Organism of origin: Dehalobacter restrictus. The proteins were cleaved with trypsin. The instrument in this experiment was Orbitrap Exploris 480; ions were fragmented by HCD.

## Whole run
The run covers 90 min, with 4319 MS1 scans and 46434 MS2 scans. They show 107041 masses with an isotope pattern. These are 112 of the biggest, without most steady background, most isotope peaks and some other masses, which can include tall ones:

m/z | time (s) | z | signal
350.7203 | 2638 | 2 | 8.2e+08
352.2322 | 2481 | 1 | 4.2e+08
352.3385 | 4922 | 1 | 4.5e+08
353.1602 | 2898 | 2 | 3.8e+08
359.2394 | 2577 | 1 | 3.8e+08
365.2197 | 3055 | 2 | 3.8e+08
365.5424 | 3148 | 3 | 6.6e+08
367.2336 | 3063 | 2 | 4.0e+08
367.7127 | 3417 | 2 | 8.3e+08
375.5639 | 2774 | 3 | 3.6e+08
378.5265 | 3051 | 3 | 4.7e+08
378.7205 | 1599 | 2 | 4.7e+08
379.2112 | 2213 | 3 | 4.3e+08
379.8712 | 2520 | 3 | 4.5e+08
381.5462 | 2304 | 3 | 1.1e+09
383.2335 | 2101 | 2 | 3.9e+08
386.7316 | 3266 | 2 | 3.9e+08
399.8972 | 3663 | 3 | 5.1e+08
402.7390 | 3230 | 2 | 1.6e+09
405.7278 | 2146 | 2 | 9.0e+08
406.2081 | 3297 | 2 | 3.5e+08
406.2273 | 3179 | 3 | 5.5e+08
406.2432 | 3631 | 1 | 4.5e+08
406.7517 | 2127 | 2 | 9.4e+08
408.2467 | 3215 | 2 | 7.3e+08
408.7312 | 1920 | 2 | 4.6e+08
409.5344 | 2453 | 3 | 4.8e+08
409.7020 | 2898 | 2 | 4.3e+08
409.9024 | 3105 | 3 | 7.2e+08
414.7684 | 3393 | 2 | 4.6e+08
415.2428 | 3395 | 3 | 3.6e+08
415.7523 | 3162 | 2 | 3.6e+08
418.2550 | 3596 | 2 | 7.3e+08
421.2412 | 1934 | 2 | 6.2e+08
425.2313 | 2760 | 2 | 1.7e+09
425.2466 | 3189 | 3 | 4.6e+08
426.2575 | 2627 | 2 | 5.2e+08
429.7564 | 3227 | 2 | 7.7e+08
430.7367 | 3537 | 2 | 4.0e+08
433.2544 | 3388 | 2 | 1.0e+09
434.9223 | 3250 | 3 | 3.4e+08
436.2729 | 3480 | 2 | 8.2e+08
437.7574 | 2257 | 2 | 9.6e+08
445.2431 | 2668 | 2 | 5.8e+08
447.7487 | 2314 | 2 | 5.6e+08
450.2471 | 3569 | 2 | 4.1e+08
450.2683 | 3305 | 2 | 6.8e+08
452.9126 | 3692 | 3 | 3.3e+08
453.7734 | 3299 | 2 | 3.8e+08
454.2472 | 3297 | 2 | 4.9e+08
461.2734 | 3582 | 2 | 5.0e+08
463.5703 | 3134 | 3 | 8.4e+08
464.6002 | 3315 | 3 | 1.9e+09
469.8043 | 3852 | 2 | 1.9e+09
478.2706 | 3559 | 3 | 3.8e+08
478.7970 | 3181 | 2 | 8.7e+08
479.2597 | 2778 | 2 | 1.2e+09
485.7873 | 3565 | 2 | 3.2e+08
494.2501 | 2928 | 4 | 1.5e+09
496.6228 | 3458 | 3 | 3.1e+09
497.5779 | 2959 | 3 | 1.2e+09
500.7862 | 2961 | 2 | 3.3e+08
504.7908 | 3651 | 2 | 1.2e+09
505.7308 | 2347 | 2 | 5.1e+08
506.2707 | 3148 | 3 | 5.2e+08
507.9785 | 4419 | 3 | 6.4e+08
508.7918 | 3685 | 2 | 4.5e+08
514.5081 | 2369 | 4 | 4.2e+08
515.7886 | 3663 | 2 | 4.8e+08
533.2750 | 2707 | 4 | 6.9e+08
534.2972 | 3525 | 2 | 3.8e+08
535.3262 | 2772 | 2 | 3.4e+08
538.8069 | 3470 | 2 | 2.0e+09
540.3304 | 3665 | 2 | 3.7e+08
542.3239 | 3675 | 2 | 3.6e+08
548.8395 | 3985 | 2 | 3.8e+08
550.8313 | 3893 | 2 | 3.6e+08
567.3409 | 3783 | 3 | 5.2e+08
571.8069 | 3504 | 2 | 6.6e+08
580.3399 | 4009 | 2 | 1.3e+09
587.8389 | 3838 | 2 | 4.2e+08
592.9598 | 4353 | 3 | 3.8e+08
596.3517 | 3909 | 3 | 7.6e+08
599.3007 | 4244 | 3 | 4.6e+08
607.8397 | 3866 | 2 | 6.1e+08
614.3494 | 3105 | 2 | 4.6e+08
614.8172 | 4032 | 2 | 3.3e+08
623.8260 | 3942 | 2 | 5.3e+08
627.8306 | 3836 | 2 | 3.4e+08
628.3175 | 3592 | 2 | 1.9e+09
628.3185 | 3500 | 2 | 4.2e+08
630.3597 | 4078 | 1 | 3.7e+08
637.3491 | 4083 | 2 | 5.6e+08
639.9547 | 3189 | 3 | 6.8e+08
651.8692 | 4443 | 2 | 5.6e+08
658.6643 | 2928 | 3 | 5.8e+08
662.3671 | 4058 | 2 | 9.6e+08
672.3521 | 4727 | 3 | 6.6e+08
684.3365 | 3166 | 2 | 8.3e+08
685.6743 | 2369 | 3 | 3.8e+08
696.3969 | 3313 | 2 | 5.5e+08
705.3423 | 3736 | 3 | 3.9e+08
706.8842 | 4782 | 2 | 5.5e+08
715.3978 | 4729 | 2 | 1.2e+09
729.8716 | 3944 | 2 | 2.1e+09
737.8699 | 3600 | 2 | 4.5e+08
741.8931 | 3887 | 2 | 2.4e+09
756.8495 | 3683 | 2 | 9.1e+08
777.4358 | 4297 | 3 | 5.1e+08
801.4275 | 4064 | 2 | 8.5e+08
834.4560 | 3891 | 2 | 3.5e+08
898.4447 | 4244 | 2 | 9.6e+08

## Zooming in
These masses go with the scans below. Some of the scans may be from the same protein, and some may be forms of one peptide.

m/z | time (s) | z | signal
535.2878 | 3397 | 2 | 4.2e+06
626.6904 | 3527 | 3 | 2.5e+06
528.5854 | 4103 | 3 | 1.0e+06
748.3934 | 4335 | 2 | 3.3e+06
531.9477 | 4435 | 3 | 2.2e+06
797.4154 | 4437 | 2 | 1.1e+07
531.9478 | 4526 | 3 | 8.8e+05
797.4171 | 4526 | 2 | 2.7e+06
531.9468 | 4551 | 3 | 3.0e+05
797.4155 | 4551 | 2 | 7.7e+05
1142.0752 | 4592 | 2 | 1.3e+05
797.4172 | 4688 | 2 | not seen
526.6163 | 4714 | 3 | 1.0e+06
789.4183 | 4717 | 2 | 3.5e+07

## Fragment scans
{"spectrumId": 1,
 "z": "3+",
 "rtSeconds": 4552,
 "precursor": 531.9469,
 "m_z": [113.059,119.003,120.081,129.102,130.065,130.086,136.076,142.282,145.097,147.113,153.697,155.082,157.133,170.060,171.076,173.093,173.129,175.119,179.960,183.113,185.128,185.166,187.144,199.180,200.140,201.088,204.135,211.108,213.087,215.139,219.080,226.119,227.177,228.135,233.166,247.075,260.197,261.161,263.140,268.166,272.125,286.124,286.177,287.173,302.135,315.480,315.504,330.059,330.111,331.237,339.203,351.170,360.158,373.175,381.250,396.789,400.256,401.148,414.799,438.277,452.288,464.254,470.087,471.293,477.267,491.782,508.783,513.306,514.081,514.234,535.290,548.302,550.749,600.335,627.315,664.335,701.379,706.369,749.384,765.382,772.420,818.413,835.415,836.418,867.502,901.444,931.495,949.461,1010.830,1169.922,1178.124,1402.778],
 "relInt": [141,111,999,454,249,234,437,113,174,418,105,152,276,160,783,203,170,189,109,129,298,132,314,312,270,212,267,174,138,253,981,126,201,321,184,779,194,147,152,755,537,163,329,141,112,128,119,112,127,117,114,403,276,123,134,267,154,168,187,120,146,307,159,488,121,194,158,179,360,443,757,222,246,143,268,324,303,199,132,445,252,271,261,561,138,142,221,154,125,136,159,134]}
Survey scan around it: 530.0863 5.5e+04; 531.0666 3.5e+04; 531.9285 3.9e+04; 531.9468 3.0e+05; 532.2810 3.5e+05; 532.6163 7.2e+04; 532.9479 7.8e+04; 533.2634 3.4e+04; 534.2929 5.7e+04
Call: DMIATLLATEALM[+15.9949]GK [99%]
Protein: Methyltetrahydrofolate cobalamin methyltransferase (GQ588_00950, A0A857DDM9)
Annotation: y1-H2O = 129.102, y1-NH3 = 130.086, y1 = 147.113, y2 = 204.135, a2 = 219.080, b2 = 247.075, internal-IAT-H2O = 268.166, internal-IAT = 286.177, y3-CH4SO = 287.173, internal-ATE = 302.135, y3 = 351.170, b3 = 360.158, internal-ATEA = 373.175, y4-CH4SO = 400.256, y4 = 464.254, y5-CH4SO = 471.293, b5-H2O = 514.234, y5 = 535.290, y6-CH4SO = 600.335, b6-H2O = 627.315, y6 = 664.335, y7-CH4SO = 701.379, y7 = 765.382, y8-CH4SO = 772.420, y8-H2O = 818.413, y8 = 836.418, y9-H2O = 931.495

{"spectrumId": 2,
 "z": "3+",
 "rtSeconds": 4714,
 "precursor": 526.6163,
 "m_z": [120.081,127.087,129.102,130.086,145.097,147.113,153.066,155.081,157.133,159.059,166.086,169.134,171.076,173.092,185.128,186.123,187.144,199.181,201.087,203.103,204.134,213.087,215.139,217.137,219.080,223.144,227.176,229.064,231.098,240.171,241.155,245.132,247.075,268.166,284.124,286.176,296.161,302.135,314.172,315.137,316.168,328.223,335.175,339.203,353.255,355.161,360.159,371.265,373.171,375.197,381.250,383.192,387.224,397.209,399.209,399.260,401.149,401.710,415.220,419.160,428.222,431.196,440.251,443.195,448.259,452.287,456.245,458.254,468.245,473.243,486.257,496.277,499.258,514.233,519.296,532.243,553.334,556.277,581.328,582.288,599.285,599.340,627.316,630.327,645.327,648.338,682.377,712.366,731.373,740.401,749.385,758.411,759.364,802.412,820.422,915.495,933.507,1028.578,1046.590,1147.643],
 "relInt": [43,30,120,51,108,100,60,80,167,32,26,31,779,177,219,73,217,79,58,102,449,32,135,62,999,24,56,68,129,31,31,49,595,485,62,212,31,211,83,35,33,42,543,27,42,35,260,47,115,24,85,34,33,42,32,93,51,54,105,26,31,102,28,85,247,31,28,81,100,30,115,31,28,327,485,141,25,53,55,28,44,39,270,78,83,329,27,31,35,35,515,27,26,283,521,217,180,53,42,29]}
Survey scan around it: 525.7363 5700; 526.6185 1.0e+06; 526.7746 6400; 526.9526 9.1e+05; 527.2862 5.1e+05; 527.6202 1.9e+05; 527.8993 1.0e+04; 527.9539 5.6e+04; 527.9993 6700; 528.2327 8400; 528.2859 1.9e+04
Compared with scan 1, the neutral mass is about 15.99 Da lighter. Shared peaks include scan 1's b2, b3, y1 and y2. Moved by the same mass: that scan's y3 to 335.175, y4 to 448.259, y5 to 519.296, y6 to 648.338, y7 to 749.385.
Call: DMIATLLATEALMGK [99%]
Protein: Methyltetrahydrofolate cobalamin methyltransferase (GQ588_00950, A0A857DDM9)
Annotation: y1-H2O = 129.102, y1-NH3 = 130.086, internal-AT-CO = 145.097, y1 = 147.113, internal-AT-H2O = 155.081, internal-IA-CO = 157.133, internal-AT = 173.092, internal-IA = 185.128, y2-H2O = 186.123, internal-TL-CO = 187.144, internal-LL-CO = 199.181, internal-EA = 201.087, internal-TE-CO = 203.103, y2 = 204.134, internal-TE-H2O = 213.087, internal-TL = 215.139, internal-MI-CO = 217.137, a2 = 219.080, internal-LL = 227.176, b2-H2O = 229.064, internal-TE = 231.098, internal-MI = 245.132, b2 = 247.075, internal-IAT-H2O = 268.166, internal-ATE-H2O = 284.124, internal-IAT = 286.176, internal-EAL-H2O = 296.161, internal-ATE = 302.135, internal-EAL = 314.172, internal-MIA = 316.168, internal-TLL = 328.223, y3 = 335.175, b3 = 360.159, internal-ATEA = 373.171, y7 2+ = 375.197, internal-IATL = 399.260, y8-H2O 2+ = 401.710, internal-LATE = 415.220, b4 = 431.196, y4 = 448.259, y9-H2O 2+ = 458.254, b5-H2O = 514.233, y5 = 519.296, b5 = 532.243, b6-H2O = 627.316, y6-H2O = 630.327, b6 = 645.327, y6 = 648.338, y7-H2O = 731.373, b7-H2O = 740.401, y7 = 749.385, b7 = 758.411, y8-H2O = 802.412, y8 = 820.422, y9-H2O = 915.495, y9 = 933.507, y10-H2O = 1028.578, y10 = 1046.590, y11 = 1147.643

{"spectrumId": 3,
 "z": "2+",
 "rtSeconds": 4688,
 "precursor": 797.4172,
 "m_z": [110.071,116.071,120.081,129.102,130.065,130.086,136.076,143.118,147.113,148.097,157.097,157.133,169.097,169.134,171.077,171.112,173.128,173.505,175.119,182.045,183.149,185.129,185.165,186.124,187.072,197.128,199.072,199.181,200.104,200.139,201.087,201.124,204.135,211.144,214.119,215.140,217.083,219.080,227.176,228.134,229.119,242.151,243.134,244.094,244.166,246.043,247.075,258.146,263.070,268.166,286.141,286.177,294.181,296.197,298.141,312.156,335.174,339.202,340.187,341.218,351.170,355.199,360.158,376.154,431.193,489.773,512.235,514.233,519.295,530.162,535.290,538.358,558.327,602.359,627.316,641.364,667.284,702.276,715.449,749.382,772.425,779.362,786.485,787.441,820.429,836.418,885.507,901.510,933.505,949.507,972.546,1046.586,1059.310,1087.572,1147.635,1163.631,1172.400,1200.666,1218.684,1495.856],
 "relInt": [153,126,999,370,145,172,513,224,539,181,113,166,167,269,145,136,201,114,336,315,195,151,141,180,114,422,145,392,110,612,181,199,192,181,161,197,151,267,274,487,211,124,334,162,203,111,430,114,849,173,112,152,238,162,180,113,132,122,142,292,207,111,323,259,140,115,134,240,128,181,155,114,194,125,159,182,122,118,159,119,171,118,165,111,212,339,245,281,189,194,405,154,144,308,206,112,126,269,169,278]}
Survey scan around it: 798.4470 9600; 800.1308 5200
Against scan 2, this peptide measures about 15.99 Da heavier. Shared peaks include that scan's y2, y3, y5, y7, y8, y9, y10 and y11. Shifted by that mass: that scan's b2 to 263.070, b3 to 376.154.
Call: DM[+15.9949]IATLLATEALMGK [95%]
Protein: Methyltetrahydrofolate cobalamin methyltransferase (GQ588_00950, A0A857DDM9)
Annotation: y1-H2O = 129.102, y1-NH3 = 130.086, y1 = 147.113, y2-H2O = 186.124, b2-CH4SO = 199.072, y2 = 204.135, b2 = 263.070, b3-CH4SO = 312.156, y3 = 335.174, b3 = 376.154, y5 = 519.295, y7 = 749.382, y8 = 820.429, y9 = 933.505, y10 = 1046.586, y11 = 1147.635, y12-H2O = 1200.666, y12 = 1218.684

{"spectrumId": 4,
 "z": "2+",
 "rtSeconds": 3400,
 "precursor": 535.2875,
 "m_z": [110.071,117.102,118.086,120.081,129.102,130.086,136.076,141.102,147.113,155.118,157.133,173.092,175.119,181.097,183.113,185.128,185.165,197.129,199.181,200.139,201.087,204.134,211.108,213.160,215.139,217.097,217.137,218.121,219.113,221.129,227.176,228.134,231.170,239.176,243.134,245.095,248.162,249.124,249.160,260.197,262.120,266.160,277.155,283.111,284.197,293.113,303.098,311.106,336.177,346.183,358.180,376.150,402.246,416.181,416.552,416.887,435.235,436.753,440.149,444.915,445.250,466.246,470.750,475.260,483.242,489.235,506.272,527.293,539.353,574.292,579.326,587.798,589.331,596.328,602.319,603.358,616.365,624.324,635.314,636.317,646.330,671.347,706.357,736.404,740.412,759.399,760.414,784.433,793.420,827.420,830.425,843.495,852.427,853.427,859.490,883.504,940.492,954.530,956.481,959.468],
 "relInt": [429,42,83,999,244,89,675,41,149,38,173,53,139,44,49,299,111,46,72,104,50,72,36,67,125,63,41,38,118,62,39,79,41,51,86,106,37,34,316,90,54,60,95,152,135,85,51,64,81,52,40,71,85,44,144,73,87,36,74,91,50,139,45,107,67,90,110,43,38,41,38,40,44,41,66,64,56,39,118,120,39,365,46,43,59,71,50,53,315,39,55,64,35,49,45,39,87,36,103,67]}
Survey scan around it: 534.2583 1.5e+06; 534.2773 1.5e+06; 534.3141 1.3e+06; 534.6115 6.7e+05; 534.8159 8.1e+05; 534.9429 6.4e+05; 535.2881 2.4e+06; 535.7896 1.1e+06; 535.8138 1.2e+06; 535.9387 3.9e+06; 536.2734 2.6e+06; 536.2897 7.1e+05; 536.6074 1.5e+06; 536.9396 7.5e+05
Call: LYGFNNLTK [98%]
Protein: S-adenosylmethionine decarboxylase proenzyme (speD, A0A857DLW2)
Annotation: immonium F = 120.081, y1-H2O = 129.102, y1-NH3 = 130.086, immonium Y = 136.076, y1 = 147.113, y2 = 248.162, a2 = 249.160, b2 = 277.155, y5 = 589.331, y6 = 736.404, y7 = 793.420, y8 = 956.481
Probable second peptide in the scan: IAVLPGDGIGR, 2+, precursor 534.31. Ions: y1 = 175.119, b2 = 185.128, b3 = 284.197, y4 = 402.246, y6 = 574.292, y7 = 671.347, y8 = 784.433, y9 = 883.504

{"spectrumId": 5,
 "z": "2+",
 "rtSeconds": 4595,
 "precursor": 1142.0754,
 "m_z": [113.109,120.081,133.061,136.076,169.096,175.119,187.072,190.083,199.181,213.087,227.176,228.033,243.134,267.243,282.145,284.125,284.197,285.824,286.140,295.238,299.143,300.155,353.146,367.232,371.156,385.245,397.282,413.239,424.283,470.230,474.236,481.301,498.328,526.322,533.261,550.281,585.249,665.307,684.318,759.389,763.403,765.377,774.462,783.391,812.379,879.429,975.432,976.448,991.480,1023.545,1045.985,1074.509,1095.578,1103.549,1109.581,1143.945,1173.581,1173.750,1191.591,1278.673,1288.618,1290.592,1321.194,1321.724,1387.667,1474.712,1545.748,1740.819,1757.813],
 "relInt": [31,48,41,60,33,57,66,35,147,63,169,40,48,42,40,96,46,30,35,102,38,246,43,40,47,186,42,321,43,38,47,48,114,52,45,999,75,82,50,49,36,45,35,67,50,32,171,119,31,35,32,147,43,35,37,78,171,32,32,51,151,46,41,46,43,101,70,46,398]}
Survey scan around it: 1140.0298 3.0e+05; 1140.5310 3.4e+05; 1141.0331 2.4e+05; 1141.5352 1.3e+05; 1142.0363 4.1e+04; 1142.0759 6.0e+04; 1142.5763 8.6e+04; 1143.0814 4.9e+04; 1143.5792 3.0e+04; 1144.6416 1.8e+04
Call: ILEGLPDASVDVVYFDPMFR [99%]
Protein: Protein-glutamate O-methyltransferase (GQ588_07655, A0A857DIG7)
Annotation: immonium F = 120.081, immonium Y = 136.076, y1 = 175.119, internal-EG = 187.072, a2 = 199.181, internal-PD = 213.087, b2 = 227.176, internal-LE = 243.134, internal-LEG-H2O = 282.145, internal-PDA = 284.125, internal-LEG = 300.155, internal-PDAS = 371.156, a4 = 385.245, b4 = 413.239, a5 = 498.328, b5 = 526.322, y4-NH3 = 533.261, y4 = 550.281, internal-PDASVD = 585.249, y5 = 665.307, y6 = 812.379, y15 2+ = 879.429, y7 = 975.432, y8 = 1074.509, y9 = 1173.581, y10 = 1288.618, y11 = 1387.667, y12 = 1474.712, y13 = 1545.748, y15-NH3 = 1740.819, y15 = 1757.813

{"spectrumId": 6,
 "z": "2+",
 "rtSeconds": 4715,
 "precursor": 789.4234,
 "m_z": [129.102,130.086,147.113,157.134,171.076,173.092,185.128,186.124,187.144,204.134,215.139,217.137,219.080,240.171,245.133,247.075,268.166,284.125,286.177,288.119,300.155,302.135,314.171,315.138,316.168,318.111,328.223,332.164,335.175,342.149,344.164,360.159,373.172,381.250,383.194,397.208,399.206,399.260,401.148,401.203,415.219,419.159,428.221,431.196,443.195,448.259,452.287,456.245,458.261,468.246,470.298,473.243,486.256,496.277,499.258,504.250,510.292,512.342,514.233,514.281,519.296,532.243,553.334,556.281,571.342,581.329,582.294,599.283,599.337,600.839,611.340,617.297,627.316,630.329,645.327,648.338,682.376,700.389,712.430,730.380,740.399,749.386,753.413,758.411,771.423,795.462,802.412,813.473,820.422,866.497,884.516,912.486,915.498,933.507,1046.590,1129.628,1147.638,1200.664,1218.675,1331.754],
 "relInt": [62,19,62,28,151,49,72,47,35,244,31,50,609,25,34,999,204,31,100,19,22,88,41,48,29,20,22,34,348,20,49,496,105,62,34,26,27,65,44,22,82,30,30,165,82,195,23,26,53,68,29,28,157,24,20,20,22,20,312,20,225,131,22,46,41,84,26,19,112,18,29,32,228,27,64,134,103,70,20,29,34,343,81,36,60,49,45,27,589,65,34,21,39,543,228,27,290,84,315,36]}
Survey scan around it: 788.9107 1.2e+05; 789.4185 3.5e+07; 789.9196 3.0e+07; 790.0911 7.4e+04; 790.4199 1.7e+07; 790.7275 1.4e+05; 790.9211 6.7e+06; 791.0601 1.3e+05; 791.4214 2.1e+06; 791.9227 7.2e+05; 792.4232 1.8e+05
Same neutral mass as scan 2, at another charge and at about the same time. Recurring here: that scan's y4, y5, y6, y7, y8, y9, y10 and y11.
Call: DMIATLLATEALMGK [90%]
Protein: Methyltetrahydrofolate cobalamin methyltransferase (GQ588_00950, A0A857DDM9)
Annotation: y1-H2O = 129.102, y1-NH3 = 130.086, y1 = 147.113, internal-IA-CO = 157.134, internal-AT = 173.092, internal-IA = 185.128, y2-H2O = 186.124, internal-TL-CO = 187.144, y2 = 204.134, internal-TL = 215.139, internal-MI-CO = 217.137, a2 = 219.080, internal-MI = 245.133, b2 = 247.075, internal-IAT-H2O = 268.166, internal-ATE-H2O = 284.125, internal-IAT = 286.177, internal-ATE = 302.135, internal-EAL = 314.171, internal-MIA = 316.168, internal-TLL = 328.223, a3 = 332.164, y3 = 335.175, b3-H2O = 342.149, b3 = 360.159, internal-ATEA = 373.172, internal-IATL = 399.260, internal-LATE = 415.219, b4 = 431.196, y4 = 448.259, a5 = 504.250, b5-H2O = 514.233, y5 = 519.296, b5 = 532.243, y12-H2O 2+ = 600.839, b6-H2O = 627.316, y6-H2O = 630.329, b6 = 645.327, y6 = 648.338, b7-H2O = 740.399, y7 = 749.386, b7 = 758.411, y8-H2O = 802.412, y8 = 820.422, b9-H2O = 912.486, y9-H2O = 915.498, y9 = 933.507, y10 = 1046.590, y11-H2O = 1129.628, y11 = 1147.638, y12-H2O = 1200.664, y12 = 1218.675, y13 = 1331.754

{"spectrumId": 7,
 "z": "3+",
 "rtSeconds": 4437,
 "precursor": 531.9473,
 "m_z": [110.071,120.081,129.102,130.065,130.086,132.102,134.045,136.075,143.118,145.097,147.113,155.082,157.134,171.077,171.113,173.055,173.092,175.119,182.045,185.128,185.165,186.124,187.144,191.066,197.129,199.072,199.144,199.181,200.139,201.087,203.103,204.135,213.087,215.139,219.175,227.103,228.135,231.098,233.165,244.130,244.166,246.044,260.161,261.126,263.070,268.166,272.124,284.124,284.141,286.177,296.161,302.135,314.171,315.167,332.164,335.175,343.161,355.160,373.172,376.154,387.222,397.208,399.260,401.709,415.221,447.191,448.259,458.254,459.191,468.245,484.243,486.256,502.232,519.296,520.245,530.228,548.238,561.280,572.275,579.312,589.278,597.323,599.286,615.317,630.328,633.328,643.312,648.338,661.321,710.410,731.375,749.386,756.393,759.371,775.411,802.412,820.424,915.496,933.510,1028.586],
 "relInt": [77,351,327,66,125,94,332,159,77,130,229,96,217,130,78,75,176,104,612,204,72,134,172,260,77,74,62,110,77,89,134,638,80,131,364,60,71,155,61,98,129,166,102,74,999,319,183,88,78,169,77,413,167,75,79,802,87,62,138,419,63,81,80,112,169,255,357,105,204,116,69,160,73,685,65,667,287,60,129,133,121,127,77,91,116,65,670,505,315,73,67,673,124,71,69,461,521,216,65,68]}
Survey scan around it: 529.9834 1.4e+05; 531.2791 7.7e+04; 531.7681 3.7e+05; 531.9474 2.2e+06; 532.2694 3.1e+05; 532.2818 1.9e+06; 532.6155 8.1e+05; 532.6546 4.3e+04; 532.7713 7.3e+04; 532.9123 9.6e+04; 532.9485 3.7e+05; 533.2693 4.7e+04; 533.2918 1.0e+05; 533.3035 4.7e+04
The same neutral mass as scan 3, at another charge, but 4 min earlier. The peaks in common include scan 3's b3, y1, y2, y3, y5, y7, y8 and y9.
Call: DM[+15.9949]IATLLATEALMGK [99%]
Protein: Methyltetrahydrofolate cobalamin methyltransferase (GQ588_00950, A0A857DDM9)
Annotation: y1-H2O = 129.102, y1-NH3 = 130.086, internal-AT-CO = 145.097, y1 = 147.113, internal-AT-H2O = 155.082, internal-IA-CO = 157.134, internal-AT = 173.092, internal-IA = 185.128, y2-H2O = 186.124, internal-TL-CO = 187.144, internal-TL-H2O = 197.129, b2-CH4SO = 199.072, internal-EA = 201.087, internal-TE-CO = 203.103, y2 = 204.135, internal-TE-H2O = 213.087, internal-TL = 215.139, internal-TE = 231.098, internal-M[+15.9949]I = 261.126, b2 = 263.070, internal-IAT-H2O = 268.166, internal-ATE-H2O = 284.124, internal-IAT = 286.177, internal-EAL-H2O = 296.161, internal-ATE = 302.135, internal-EAL = 314.171, internal-M[+15.9949]IA = 332.164, y3 = 335.175, internal-ATEA = 373.172, b3 = 376.154, internal-IATL = 399.260, y8-H2O 2+ = 401.709, internal-LATE = 415.221, b4 = 447.191, y4 = 448.259, y9-H2O 2+ = 458.254, b5-CH4SO = 484.243, y5 = 519.296, a5 = 520.245, b5-H2O = 530.228, b5 = 548.238, b6-CH4SO = 597.323, y6-H2O = 630.328, a6 = 633.328, b6-H2O = 643.312, y6 = 648.338, b6 = 661.321, b7-CH4SO = 710.410, y7-H2O = 731.375, y7 = 749.386, b7-H2O = 756.393, y8-H2O = 802.412, y8 = 820.424, y9-H2O = 915.496, y9 = 933.510, y10-H2O = 1028.586

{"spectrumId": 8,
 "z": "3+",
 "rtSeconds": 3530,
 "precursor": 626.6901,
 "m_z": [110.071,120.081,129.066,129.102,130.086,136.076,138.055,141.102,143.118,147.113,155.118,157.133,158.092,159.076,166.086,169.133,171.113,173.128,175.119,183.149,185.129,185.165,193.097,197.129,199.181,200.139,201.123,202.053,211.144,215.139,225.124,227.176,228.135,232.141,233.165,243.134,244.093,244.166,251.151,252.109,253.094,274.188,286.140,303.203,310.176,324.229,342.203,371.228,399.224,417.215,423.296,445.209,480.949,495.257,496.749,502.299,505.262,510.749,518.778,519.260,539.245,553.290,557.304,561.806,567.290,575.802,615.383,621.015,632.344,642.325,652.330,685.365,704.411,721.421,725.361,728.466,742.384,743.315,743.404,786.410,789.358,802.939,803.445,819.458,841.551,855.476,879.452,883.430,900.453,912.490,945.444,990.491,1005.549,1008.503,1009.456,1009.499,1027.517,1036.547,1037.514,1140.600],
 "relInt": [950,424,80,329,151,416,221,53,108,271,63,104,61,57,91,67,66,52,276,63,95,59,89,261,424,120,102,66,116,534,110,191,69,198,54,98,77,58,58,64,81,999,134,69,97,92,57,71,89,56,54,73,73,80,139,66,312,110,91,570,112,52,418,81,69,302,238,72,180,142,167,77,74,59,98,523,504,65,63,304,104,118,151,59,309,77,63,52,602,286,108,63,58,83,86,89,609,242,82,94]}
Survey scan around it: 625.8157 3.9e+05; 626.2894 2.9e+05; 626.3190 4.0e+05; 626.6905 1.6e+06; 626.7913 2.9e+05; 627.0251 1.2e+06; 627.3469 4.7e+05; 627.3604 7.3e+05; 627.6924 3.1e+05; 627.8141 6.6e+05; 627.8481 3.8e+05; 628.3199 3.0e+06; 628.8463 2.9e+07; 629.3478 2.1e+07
Call: RLVSGGTDNHLILIDVR [70%] / RLVSGGTDNHLLLLDVR [30%]
Leucine and isoleucine cannot be told apart here.
Annotation for the leading candidate: immonium H = 110.071, y1-NH3 = 158.092, y1 = 175.119, y2 = 274.188, internal-LID = 342.203, y4 = 502.299, b10-NH3 2+ = 510.749, b10 2+ = 519.260, b11-NH3 2+ = 567.290, b11 2+ = 575.802, y5 = 615.383, precursor-NH3 3+ = 621.015, b12 2+ = 632.344, y6 = 728.466, b8 = 786.410, b15 2+ = 802.939, b15 2+ isotope = 803.445, y7 = 841.551, b9-NH3 = 883.430, b9 = 900.453, b10 = 1037.514

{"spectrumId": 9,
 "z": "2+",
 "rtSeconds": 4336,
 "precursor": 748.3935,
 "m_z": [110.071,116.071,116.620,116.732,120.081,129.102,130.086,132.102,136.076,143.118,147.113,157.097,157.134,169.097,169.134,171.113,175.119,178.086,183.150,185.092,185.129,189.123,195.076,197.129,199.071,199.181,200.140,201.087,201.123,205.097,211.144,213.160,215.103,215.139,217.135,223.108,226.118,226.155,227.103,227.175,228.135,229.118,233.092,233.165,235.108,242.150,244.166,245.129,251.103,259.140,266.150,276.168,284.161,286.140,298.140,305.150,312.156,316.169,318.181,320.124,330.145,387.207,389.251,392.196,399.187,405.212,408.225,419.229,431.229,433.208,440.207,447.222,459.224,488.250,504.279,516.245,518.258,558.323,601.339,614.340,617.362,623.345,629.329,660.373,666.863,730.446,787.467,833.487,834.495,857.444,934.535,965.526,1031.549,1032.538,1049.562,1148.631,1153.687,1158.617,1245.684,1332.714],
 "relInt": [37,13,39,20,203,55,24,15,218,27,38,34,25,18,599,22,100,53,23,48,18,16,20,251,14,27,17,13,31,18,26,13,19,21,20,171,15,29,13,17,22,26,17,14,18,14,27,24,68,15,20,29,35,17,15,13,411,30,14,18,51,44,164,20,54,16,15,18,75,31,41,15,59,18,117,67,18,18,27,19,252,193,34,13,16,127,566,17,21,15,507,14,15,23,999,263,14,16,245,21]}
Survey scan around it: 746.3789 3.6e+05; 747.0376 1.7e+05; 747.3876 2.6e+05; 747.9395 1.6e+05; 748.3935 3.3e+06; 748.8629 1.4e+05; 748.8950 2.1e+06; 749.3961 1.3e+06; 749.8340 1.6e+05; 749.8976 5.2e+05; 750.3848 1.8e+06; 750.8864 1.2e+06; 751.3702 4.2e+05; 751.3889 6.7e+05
Call: YSPVDFGIIDLTR [99%]
Protein: Protein-glutamate O-methyltransferase (GQ588_07655, A0A857DIG7)
Annotation: immonium F = 120.081, immonium Y = 136.076, internal-GI-CO = 143.118, internal-SP-CO = 157.097, internal-PV-CO = 169.134, internal-GI = 171.113, y1 = 175.119, internal-SP = 185.092, internal-PV = 197.129, internal-II-CO = 199.181, internal-ID-CO = 201.123, internal-FG = 205.097, internal-VD = 215.103, internal-LT = 215.139, a2 = 223.108, internal-II = 227.175, internal-ID = 229.118, b2-H2O = 233.092, b2 = 251.103, y2-NH3 = 259.140, internal-SPV-H2O = 266.150, y2 = 276.168, internal-SPV = 284.161, internal-PVD = 312.156, internal-FGI = 318.181, internal-DFG = 320.124, b3-H2O = 330.145, y3 = 389.251, internal-SPVD = 399.187, a4 = 419.229, internal-DFGI = 433.208, b4 = 447.222, internal-PVDF = 459.224, y4 = 504.279, internal-PVDFG = 516.245, y11-H2O 2+ = 614.340, y5 = 617.362, y11 2+ = 623.345, internal-PVDFGI = 629.329, y12 2+ = 666.863, y6 = 730.446, y7 = 787.467, y8 = 934.535, y9-H2O = 1031.549, y9-NH3 = 1032.538, y9 = 1049.562, y10 = 1148.631, y11 = 1245.684, y12 = 1332.714

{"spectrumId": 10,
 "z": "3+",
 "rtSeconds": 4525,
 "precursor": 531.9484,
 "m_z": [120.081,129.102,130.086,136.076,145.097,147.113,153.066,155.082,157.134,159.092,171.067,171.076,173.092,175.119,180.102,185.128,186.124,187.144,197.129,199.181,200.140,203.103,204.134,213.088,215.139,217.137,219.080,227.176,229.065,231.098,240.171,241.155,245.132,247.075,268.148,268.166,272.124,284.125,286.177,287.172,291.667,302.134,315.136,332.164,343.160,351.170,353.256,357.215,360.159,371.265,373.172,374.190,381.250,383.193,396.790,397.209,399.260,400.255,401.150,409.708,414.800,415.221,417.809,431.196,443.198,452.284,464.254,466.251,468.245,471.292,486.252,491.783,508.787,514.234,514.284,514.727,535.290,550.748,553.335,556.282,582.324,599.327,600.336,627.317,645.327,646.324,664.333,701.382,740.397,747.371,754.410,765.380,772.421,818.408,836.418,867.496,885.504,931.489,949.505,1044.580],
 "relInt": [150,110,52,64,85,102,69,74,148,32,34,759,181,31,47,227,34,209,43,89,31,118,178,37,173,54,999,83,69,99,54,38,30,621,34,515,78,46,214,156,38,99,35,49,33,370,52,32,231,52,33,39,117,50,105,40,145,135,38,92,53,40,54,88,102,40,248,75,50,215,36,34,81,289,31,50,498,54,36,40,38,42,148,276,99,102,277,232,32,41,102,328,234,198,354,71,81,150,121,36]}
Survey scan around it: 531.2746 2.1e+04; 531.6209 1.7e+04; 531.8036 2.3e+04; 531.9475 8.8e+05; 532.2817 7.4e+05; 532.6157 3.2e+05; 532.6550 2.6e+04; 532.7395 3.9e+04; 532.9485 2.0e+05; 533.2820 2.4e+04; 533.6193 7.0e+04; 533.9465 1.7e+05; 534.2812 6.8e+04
Same precursor as scan 1 and at about the same time. The peaks in common include scan 1's y1, y2, y3, y4, y5, y6, y7 and y8.
Call: DMIATLLATEALM[+15.9949]GK [99%]
Protein: Methyltetrahydrofolate cobalamin methyltransferase (GQ588_00950, A0A857DDM9)
Annotation: y1-H2O = 129.102, y1-NH3 = 130.086, internal-AT-CO = 145.097, y1 = 147.113, internal-AT-H2O = 155.082, internal-IA-CO = 157.134, internal-AT = 173.092, internal-IA = 185.128, y2-H2O = 186.124, internal-TL-CO = 187.144, internal-TL-H2O = 197.129, internal-LL-CO = 199.181, internal-TE-CO = 203.103, y2 = 204.134, internal-TE-H2O = 213.088, internal-TL = 215.139, internal-MI-CO = 217.137, a2 = 219.080, internal-LL = 227.176, b2-H2O = 229.065, internal-TE = 231.098, internal-MI = 245.132, b2 = 247.075, y5 2+ = 268.148, internal-IAT-H2O = 268.166, internal-ATE-H2O = 284.125, internal-IAT = 286.177, y3-CH4SO = 287.172, internal-ATE = 302.134, a3 = 332.164, y3 = 351.170, b3 = 360.159, internal-ATEA = 373.172, y7-H2O 2+ = 374.190, y7 2+ = 383.193, internal-IATL = 399.260, y4-CH4SO = 400.255, y8-H2O 2+ = 409.708, internal-LATE = 415.221, b4 = 431.196, y4 = 464.254, y9-H2O 2+ = 466.251, y5-CH4SO = 471.292, b5-H2O = 514.234, y5 = 535.290, y11 2+ = 582.324, y6-CH4SO = 600.336, b6-H2O = 627.317, b6 = 645.327, y6-H2O = 646.324, y6 = 664.333, y7-CH4SO = 701.382, b7-H2O = 740.397, y7-H2O = 747.371, y7 = 765.380, y8-CH4SO = 772.421, y8-H2O = 818.408, y8 = 836.418, y9-CH4SO = 885.504, y9-H2O = 931.489, y9 = 949.505, y10-H2O = 1044.580

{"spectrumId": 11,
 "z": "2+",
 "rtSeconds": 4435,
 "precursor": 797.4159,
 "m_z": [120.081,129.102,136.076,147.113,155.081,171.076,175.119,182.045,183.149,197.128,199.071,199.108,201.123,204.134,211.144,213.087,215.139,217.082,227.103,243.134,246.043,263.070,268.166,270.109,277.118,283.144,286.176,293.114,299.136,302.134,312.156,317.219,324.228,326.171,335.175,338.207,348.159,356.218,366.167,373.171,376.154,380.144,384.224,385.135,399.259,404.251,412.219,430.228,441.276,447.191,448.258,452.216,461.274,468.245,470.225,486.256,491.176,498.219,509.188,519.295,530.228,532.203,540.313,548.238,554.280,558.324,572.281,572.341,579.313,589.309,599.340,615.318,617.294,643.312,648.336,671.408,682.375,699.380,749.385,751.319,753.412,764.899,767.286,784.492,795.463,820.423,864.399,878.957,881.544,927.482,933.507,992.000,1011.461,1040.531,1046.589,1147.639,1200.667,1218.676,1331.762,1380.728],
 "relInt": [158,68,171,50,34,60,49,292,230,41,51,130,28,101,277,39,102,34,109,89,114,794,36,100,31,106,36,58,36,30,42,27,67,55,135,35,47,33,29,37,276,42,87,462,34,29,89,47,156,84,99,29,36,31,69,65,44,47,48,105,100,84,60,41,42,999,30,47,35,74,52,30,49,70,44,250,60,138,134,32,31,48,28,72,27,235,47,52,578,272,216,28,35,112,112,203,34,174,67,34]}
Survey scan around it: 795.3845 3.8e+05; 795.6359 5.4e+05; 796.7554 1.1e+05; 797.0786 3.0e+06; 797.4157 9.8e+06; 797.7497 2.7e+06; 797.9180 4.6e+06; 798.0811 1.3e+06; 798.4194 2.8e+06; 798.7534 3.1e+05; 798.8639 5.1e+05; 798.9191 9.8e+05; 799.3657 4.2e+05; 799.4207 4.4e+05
The same precursor as scan 3, but 4 min earlier. Recurring here: scan 3's y3, y5, y7, y8, y9, y10, y11 and y12.
Call: DM[+15.9949]IATLLATEALMGK [99%]
Protein: Methyltetrahydrofolate cobalamin methyltransferase (GQ588_00950, A0A857DDM9)
Annotation: y1-H2O = 129.102, y1 = 147.113, b2-CH4SO = 199.071, y2 = 204.134, b2 = 263.070, internal-IAT-H2O = 268.166, internal-IAT = 286.176, internal-ATE = 302.134, b3-CH4SO = 312.156, y3 = 335.175, a3 = 348.159, internal-ATEA = 373.171, b3 = 376.154, internal-IATL = 399.259, b4 = 447.191, y4 = 448.258, y5 = 519.295, b5-H2O = 530.228, b5 = 548.238, b6-H2O = 643.312, y6 = 648.336, y7 = 749.385, y8 = 820.423, y9 = 933.507, y10 = 1046.589, y11 = 1147.639, y12-H2O = 1200.667, y12 = 1218.676, y13 = 1331.762

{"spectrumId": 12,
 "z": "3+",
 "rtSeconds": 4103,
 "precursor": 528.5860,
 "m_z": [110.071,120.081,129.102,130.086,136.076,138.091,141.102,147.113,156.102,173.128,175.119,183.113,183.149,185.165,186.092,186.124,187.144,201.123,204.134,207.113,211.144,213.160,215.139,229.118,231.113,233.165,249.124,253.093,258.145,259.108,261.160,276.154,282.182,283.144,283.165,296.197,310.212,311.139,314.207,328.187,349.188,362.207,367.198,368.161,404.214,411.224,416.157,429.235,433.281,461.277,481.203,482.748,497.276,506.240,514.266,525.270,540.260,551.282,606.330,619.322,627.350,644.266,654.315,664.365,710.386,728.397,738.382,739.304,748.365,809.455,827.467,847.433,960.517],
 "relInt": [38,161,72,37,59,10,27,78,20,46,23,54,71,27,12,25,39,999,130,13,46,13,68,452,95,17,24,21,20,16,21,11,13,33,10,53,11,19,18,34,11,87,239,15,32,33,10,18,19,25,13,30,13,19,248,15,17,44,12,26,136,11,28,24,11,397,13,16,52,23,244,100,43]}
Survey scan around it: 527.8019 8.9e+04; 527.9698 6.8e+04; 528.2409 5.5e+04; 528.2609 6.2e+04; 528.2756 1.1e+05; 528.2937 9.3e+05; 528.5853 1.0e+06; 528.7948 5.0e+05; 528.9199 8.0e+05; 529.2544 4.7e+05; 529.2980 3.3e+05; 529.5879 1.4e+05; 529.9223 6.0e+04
Call: EFDLDHYLFGAEK [90%]
Protein: S-adenosylmethionine decarboxylase proenzyme (speD, A0A857DLW2)
Annotation: immonium H = 110.071, immonium F = 120.081, y1-H2O = 129.102, y1-NH3 = 130.086, immonium Y = 136.076, y1 = 147.113, a2 = 249.124, y2-H2O = 258.145, b2-H2O = 259.108, y2 = 276.154, y4 = 404.214, y8 2+ = 482.748, y9 2+ = 540.260, y5 = 551.282, y11 2+ = 654.315, y6 = 664.365, b6-H2O = 739.304
Probable second peptide in the scan: DLVTIFYGK, 2+, precursor 528.29. Ions: y2 = 204.134, b2 = 229.118, b3 = 328.187, y3 = 367.198, b4 = 429.235, y4 = 514.266, y5 = 627.350, y6 = 728.397, y7 = 827.467

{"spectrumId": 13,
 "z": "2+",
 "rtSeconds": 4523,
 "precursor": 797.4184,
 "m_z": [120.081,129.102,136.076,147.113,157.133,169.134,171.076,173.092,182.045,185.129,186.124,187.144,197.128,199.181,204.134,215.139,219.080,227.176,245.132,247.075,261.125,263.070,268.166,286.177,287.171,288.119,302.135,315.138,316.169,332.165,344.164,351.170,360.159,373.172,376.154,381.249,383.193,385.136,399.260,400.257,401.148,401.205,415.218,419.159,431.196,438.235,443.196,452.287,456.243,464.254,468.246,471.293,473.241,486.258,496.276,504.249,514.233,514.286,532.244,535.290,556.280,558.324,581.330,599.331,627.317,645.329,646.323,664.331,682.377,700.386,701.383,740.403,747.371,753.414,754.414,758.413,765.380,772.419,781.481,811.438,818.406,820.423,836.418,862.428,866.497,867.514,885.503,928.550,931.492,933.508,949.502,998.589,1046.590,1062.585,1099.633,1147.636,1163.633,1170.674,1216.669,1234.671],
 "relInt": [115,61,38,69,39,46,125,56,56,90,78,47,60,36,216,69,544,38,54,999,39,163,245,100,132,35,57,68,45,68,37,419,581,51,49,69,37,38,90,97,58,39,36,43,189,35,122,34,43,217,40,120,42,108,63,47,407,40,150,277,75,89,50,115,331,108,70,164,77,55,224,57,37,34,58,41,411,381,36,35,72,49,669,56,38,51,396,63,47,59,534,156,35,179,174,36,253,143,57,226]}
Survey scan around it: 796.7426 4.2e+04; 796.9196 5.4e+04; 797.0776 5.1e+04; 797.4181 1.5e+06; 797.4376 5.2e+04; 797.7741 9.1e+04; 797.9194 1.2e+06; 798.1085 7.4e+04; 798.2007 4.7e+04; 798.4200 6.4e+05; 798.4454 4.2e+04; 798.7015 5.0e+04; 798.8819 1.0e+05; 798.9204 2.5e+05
The same neutral mass as scan 10, at another charge and at about the same time. Shared peaks include that scan's y3, y4, y5, y6, y7, y7 2+, y8 and y9.
Call: DMIATLLATEALM[+15.9949]GK [99%]
Protein: Methyltetrahydrofolate cobalamin methyltransferase (GQ588_00950, A0A857DDM9)
Annotation: y1-H2O = 129.102, y1 = 147.113, internal-IA-CO = 157.133, internal-AT = 173.092, internal-IA = 185.129, y2-H2O = 186.124, internal-TL-CO = 187.144, internal-TL-H2O = 197.128, internal-LL-CO = 199.181, y2 = 204.134, internal-TL = 215.139, a2 = 219.080, internal-LL = 227.176, internal-MI = 245.132, b2 = 247.075, internal-LM[+15.9949] = 261.125, internal-IAT-H2O = 268.166, internal-IAT = 286.177, y3-CH4SO = 287.171, internal-ATE = 302.135, internal-MIA = 316.169, a3 = 332.165, y3 = 351.170, b3 = 360.159, internal-ATEA = 373.172, y7 2+ = 383.193, internal-IATL = 399.260, y4-CH4SO = 400.257, internal-LATE = 415.218, b4 = 431.196, y4 = 464.254, y5-CH4SO = 471.293, a5 = 504.249, b5-H2O = 514.233, b5 = 532.244, y5 = 535.290, b6-H2O = 627.317, b6 = 645.329, y6-H2O = 646.323, y6 = 664.331, y7-CH4SO = 701.383, b7-H2O = 740.403, y7-H2O = 747.371, b7 = 758.413, y7 = 765.380, y8-CH4SO = 772.419, b8-H2O = 811.438, y8-H2O = 818.406, y8 = 836.418, y9-CH4SO = 885.503, y9-H2O = 931.492, y9 = 949.502, y10-CH4SO = 998.589, y10 = 1062.585, y11-CH4SO = 1099.633, y11 = 1163.633, y12-CH4SO = 1170.674, y12-H2O = 1216.669, y12 = 1234.671

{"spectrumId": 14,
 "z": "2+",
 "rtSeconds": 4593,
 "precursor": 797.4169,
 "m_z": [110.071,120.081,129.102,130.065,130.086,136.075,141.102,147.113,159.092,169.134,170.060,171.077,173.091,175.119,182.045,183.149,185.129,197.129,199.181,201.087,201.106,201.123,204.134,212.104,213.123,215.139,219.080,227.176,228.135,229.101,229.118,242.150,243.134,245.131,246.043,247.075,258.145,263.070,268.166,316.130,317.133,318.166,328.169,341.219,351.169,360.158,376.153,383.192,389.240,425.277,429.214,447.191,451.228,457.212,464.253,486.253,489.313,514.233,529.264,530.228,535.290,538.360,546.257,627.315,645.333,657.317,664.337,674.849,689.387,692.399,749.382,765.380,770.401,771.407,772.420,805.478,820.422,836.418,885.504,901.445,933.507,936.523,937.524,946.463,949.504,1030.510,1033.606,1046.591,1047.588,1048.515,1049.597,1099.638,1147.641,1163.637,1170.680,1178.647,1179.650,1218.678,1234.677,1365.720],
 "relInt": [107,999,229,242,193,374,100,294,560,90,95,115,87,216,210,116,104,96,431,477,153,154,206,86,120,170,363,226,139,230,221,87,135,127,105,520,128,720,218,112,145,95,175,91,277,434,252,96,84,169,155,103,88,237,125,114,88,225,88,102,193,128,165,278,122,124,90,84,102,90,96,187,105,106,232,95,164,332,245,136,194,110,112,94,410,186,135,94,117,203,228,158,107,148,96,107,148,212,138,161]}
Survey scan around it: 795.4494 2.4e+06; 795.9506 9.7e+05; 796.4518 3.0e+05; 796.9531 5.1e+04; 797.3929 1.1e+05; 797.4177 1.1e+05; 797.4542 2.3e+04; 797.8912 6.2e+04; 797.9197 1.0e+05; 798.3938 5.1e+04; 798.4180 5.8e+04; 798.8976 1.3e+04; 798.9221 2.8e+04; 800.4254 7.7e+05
The same neutral mass as scan 1, at another charge. Shared peaks include that scan's y1, y2, y3, y4, y5, y6, y7 and y8.
Call: DMIATLLATEALM[+15.9949]GK [99%]
Protein: Methyltetrahydrofolate cobalamin methyltransferase (GQ588_00950, A0A857DDM9)
Annotation: y1-H2O = 129.102, y1-NH3 = 130.086, y1 = 147.113, y2 = 204.134, a2 = 219.080, b2 = 247.075, y3 = 351.169, b3 = 360.158, y7 2+ = 383.192, y4 = 464.253, b5-H2O = 514.233, y5 = 535.290, b6-H2O = 627.315, b6 = 645.333, y6 = 664.337, y7 = 765.380, y8-CH4SO = 772.420, y8 = 836.418, y9-CH4SO = 885.504, y9 = 949.504, y11-CH4SO = 1099.638, y11 = 1163.637, y12-CH4SO = 1170.680, y12 = 1234.677

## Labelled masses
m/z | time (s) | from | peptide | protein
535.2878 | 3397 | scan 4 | LYGFNNLTK | speD
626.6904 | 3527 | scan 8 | RLVSGGTDNHLILIDVR (I or L uncertain) | -
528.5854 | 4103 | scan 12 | EFDLDHYLFGAEK | speD
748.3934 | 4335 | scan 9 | YSPVDFGIIDLTR | Protein-glutamate O-methyltransferase (A0A857DIG7)
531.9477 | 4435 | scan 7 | DM[+15.9949]IATLLATEALMGK | Methyltetrahydrofolate cobalamin methyltransferase (A0A857DDM9)
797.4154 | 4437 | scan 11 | DM[+15.9949]IATLLATEALMGK | Methyltetrahydrofolate cobalamin methyltransferase (A0A857DDM9)
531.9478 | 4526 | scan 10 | DMIATLLATEALM[+15.9949]GK | Methyltetrahydrofolate cobalamin methyltransferase (A0A857DDM9)
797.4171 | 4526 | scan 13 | DMIATLLATEALM[+15.9949]GK | Methyltetrahydrofolate cobalamin methyltransferase (A0A857DDM9)
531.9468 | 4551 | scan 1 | DMIATLLATEALM[+15.9949]GK | Methyltetrahydrofolate cobalamin methyltransferase (A0A857DDM9)
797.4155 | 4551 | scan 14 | DMIATLLATEALM[+15.9949]GK | Methyltetrahydrofolate cobalamin methyltransferase (A0A857DDM9)
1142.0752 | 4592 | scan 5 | ILEGLPDASVDVVYFDPMFR | Protein-glutamate O-methyltransferase (A0A857DIG7)
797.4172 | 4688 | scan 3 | DM[+15.9949]IATLLATEALMGK | Methyltetrahydrofolate cobalamin methyltransferase (A0A857DDM9)
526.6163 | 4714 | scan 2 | DMIATLLATEALMGK | Methyltetrahydrofolate cobalamin methyltransferase (A0A857DDM9)
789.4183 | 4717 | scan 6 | DMIATLLATEALMGK | Methyltetrahydrofolate cobalamin methyltransferase (A0A857DDM9)

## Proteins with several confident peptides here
- Scans 4 and 12: 2 peptides of S-adenosylmethionine decarboxylase proenzyme (speD, A0A857DLW2). These scans cover residues 12-20 and 230-242 of its 271 residues.
- Scans 5 and 9: 2 peptides of Protein-glutamate O-methyltransferase (GQ588_07655, A0A857DIG7). These scans cover residues 178-197 and 258-270 of its 276 residues.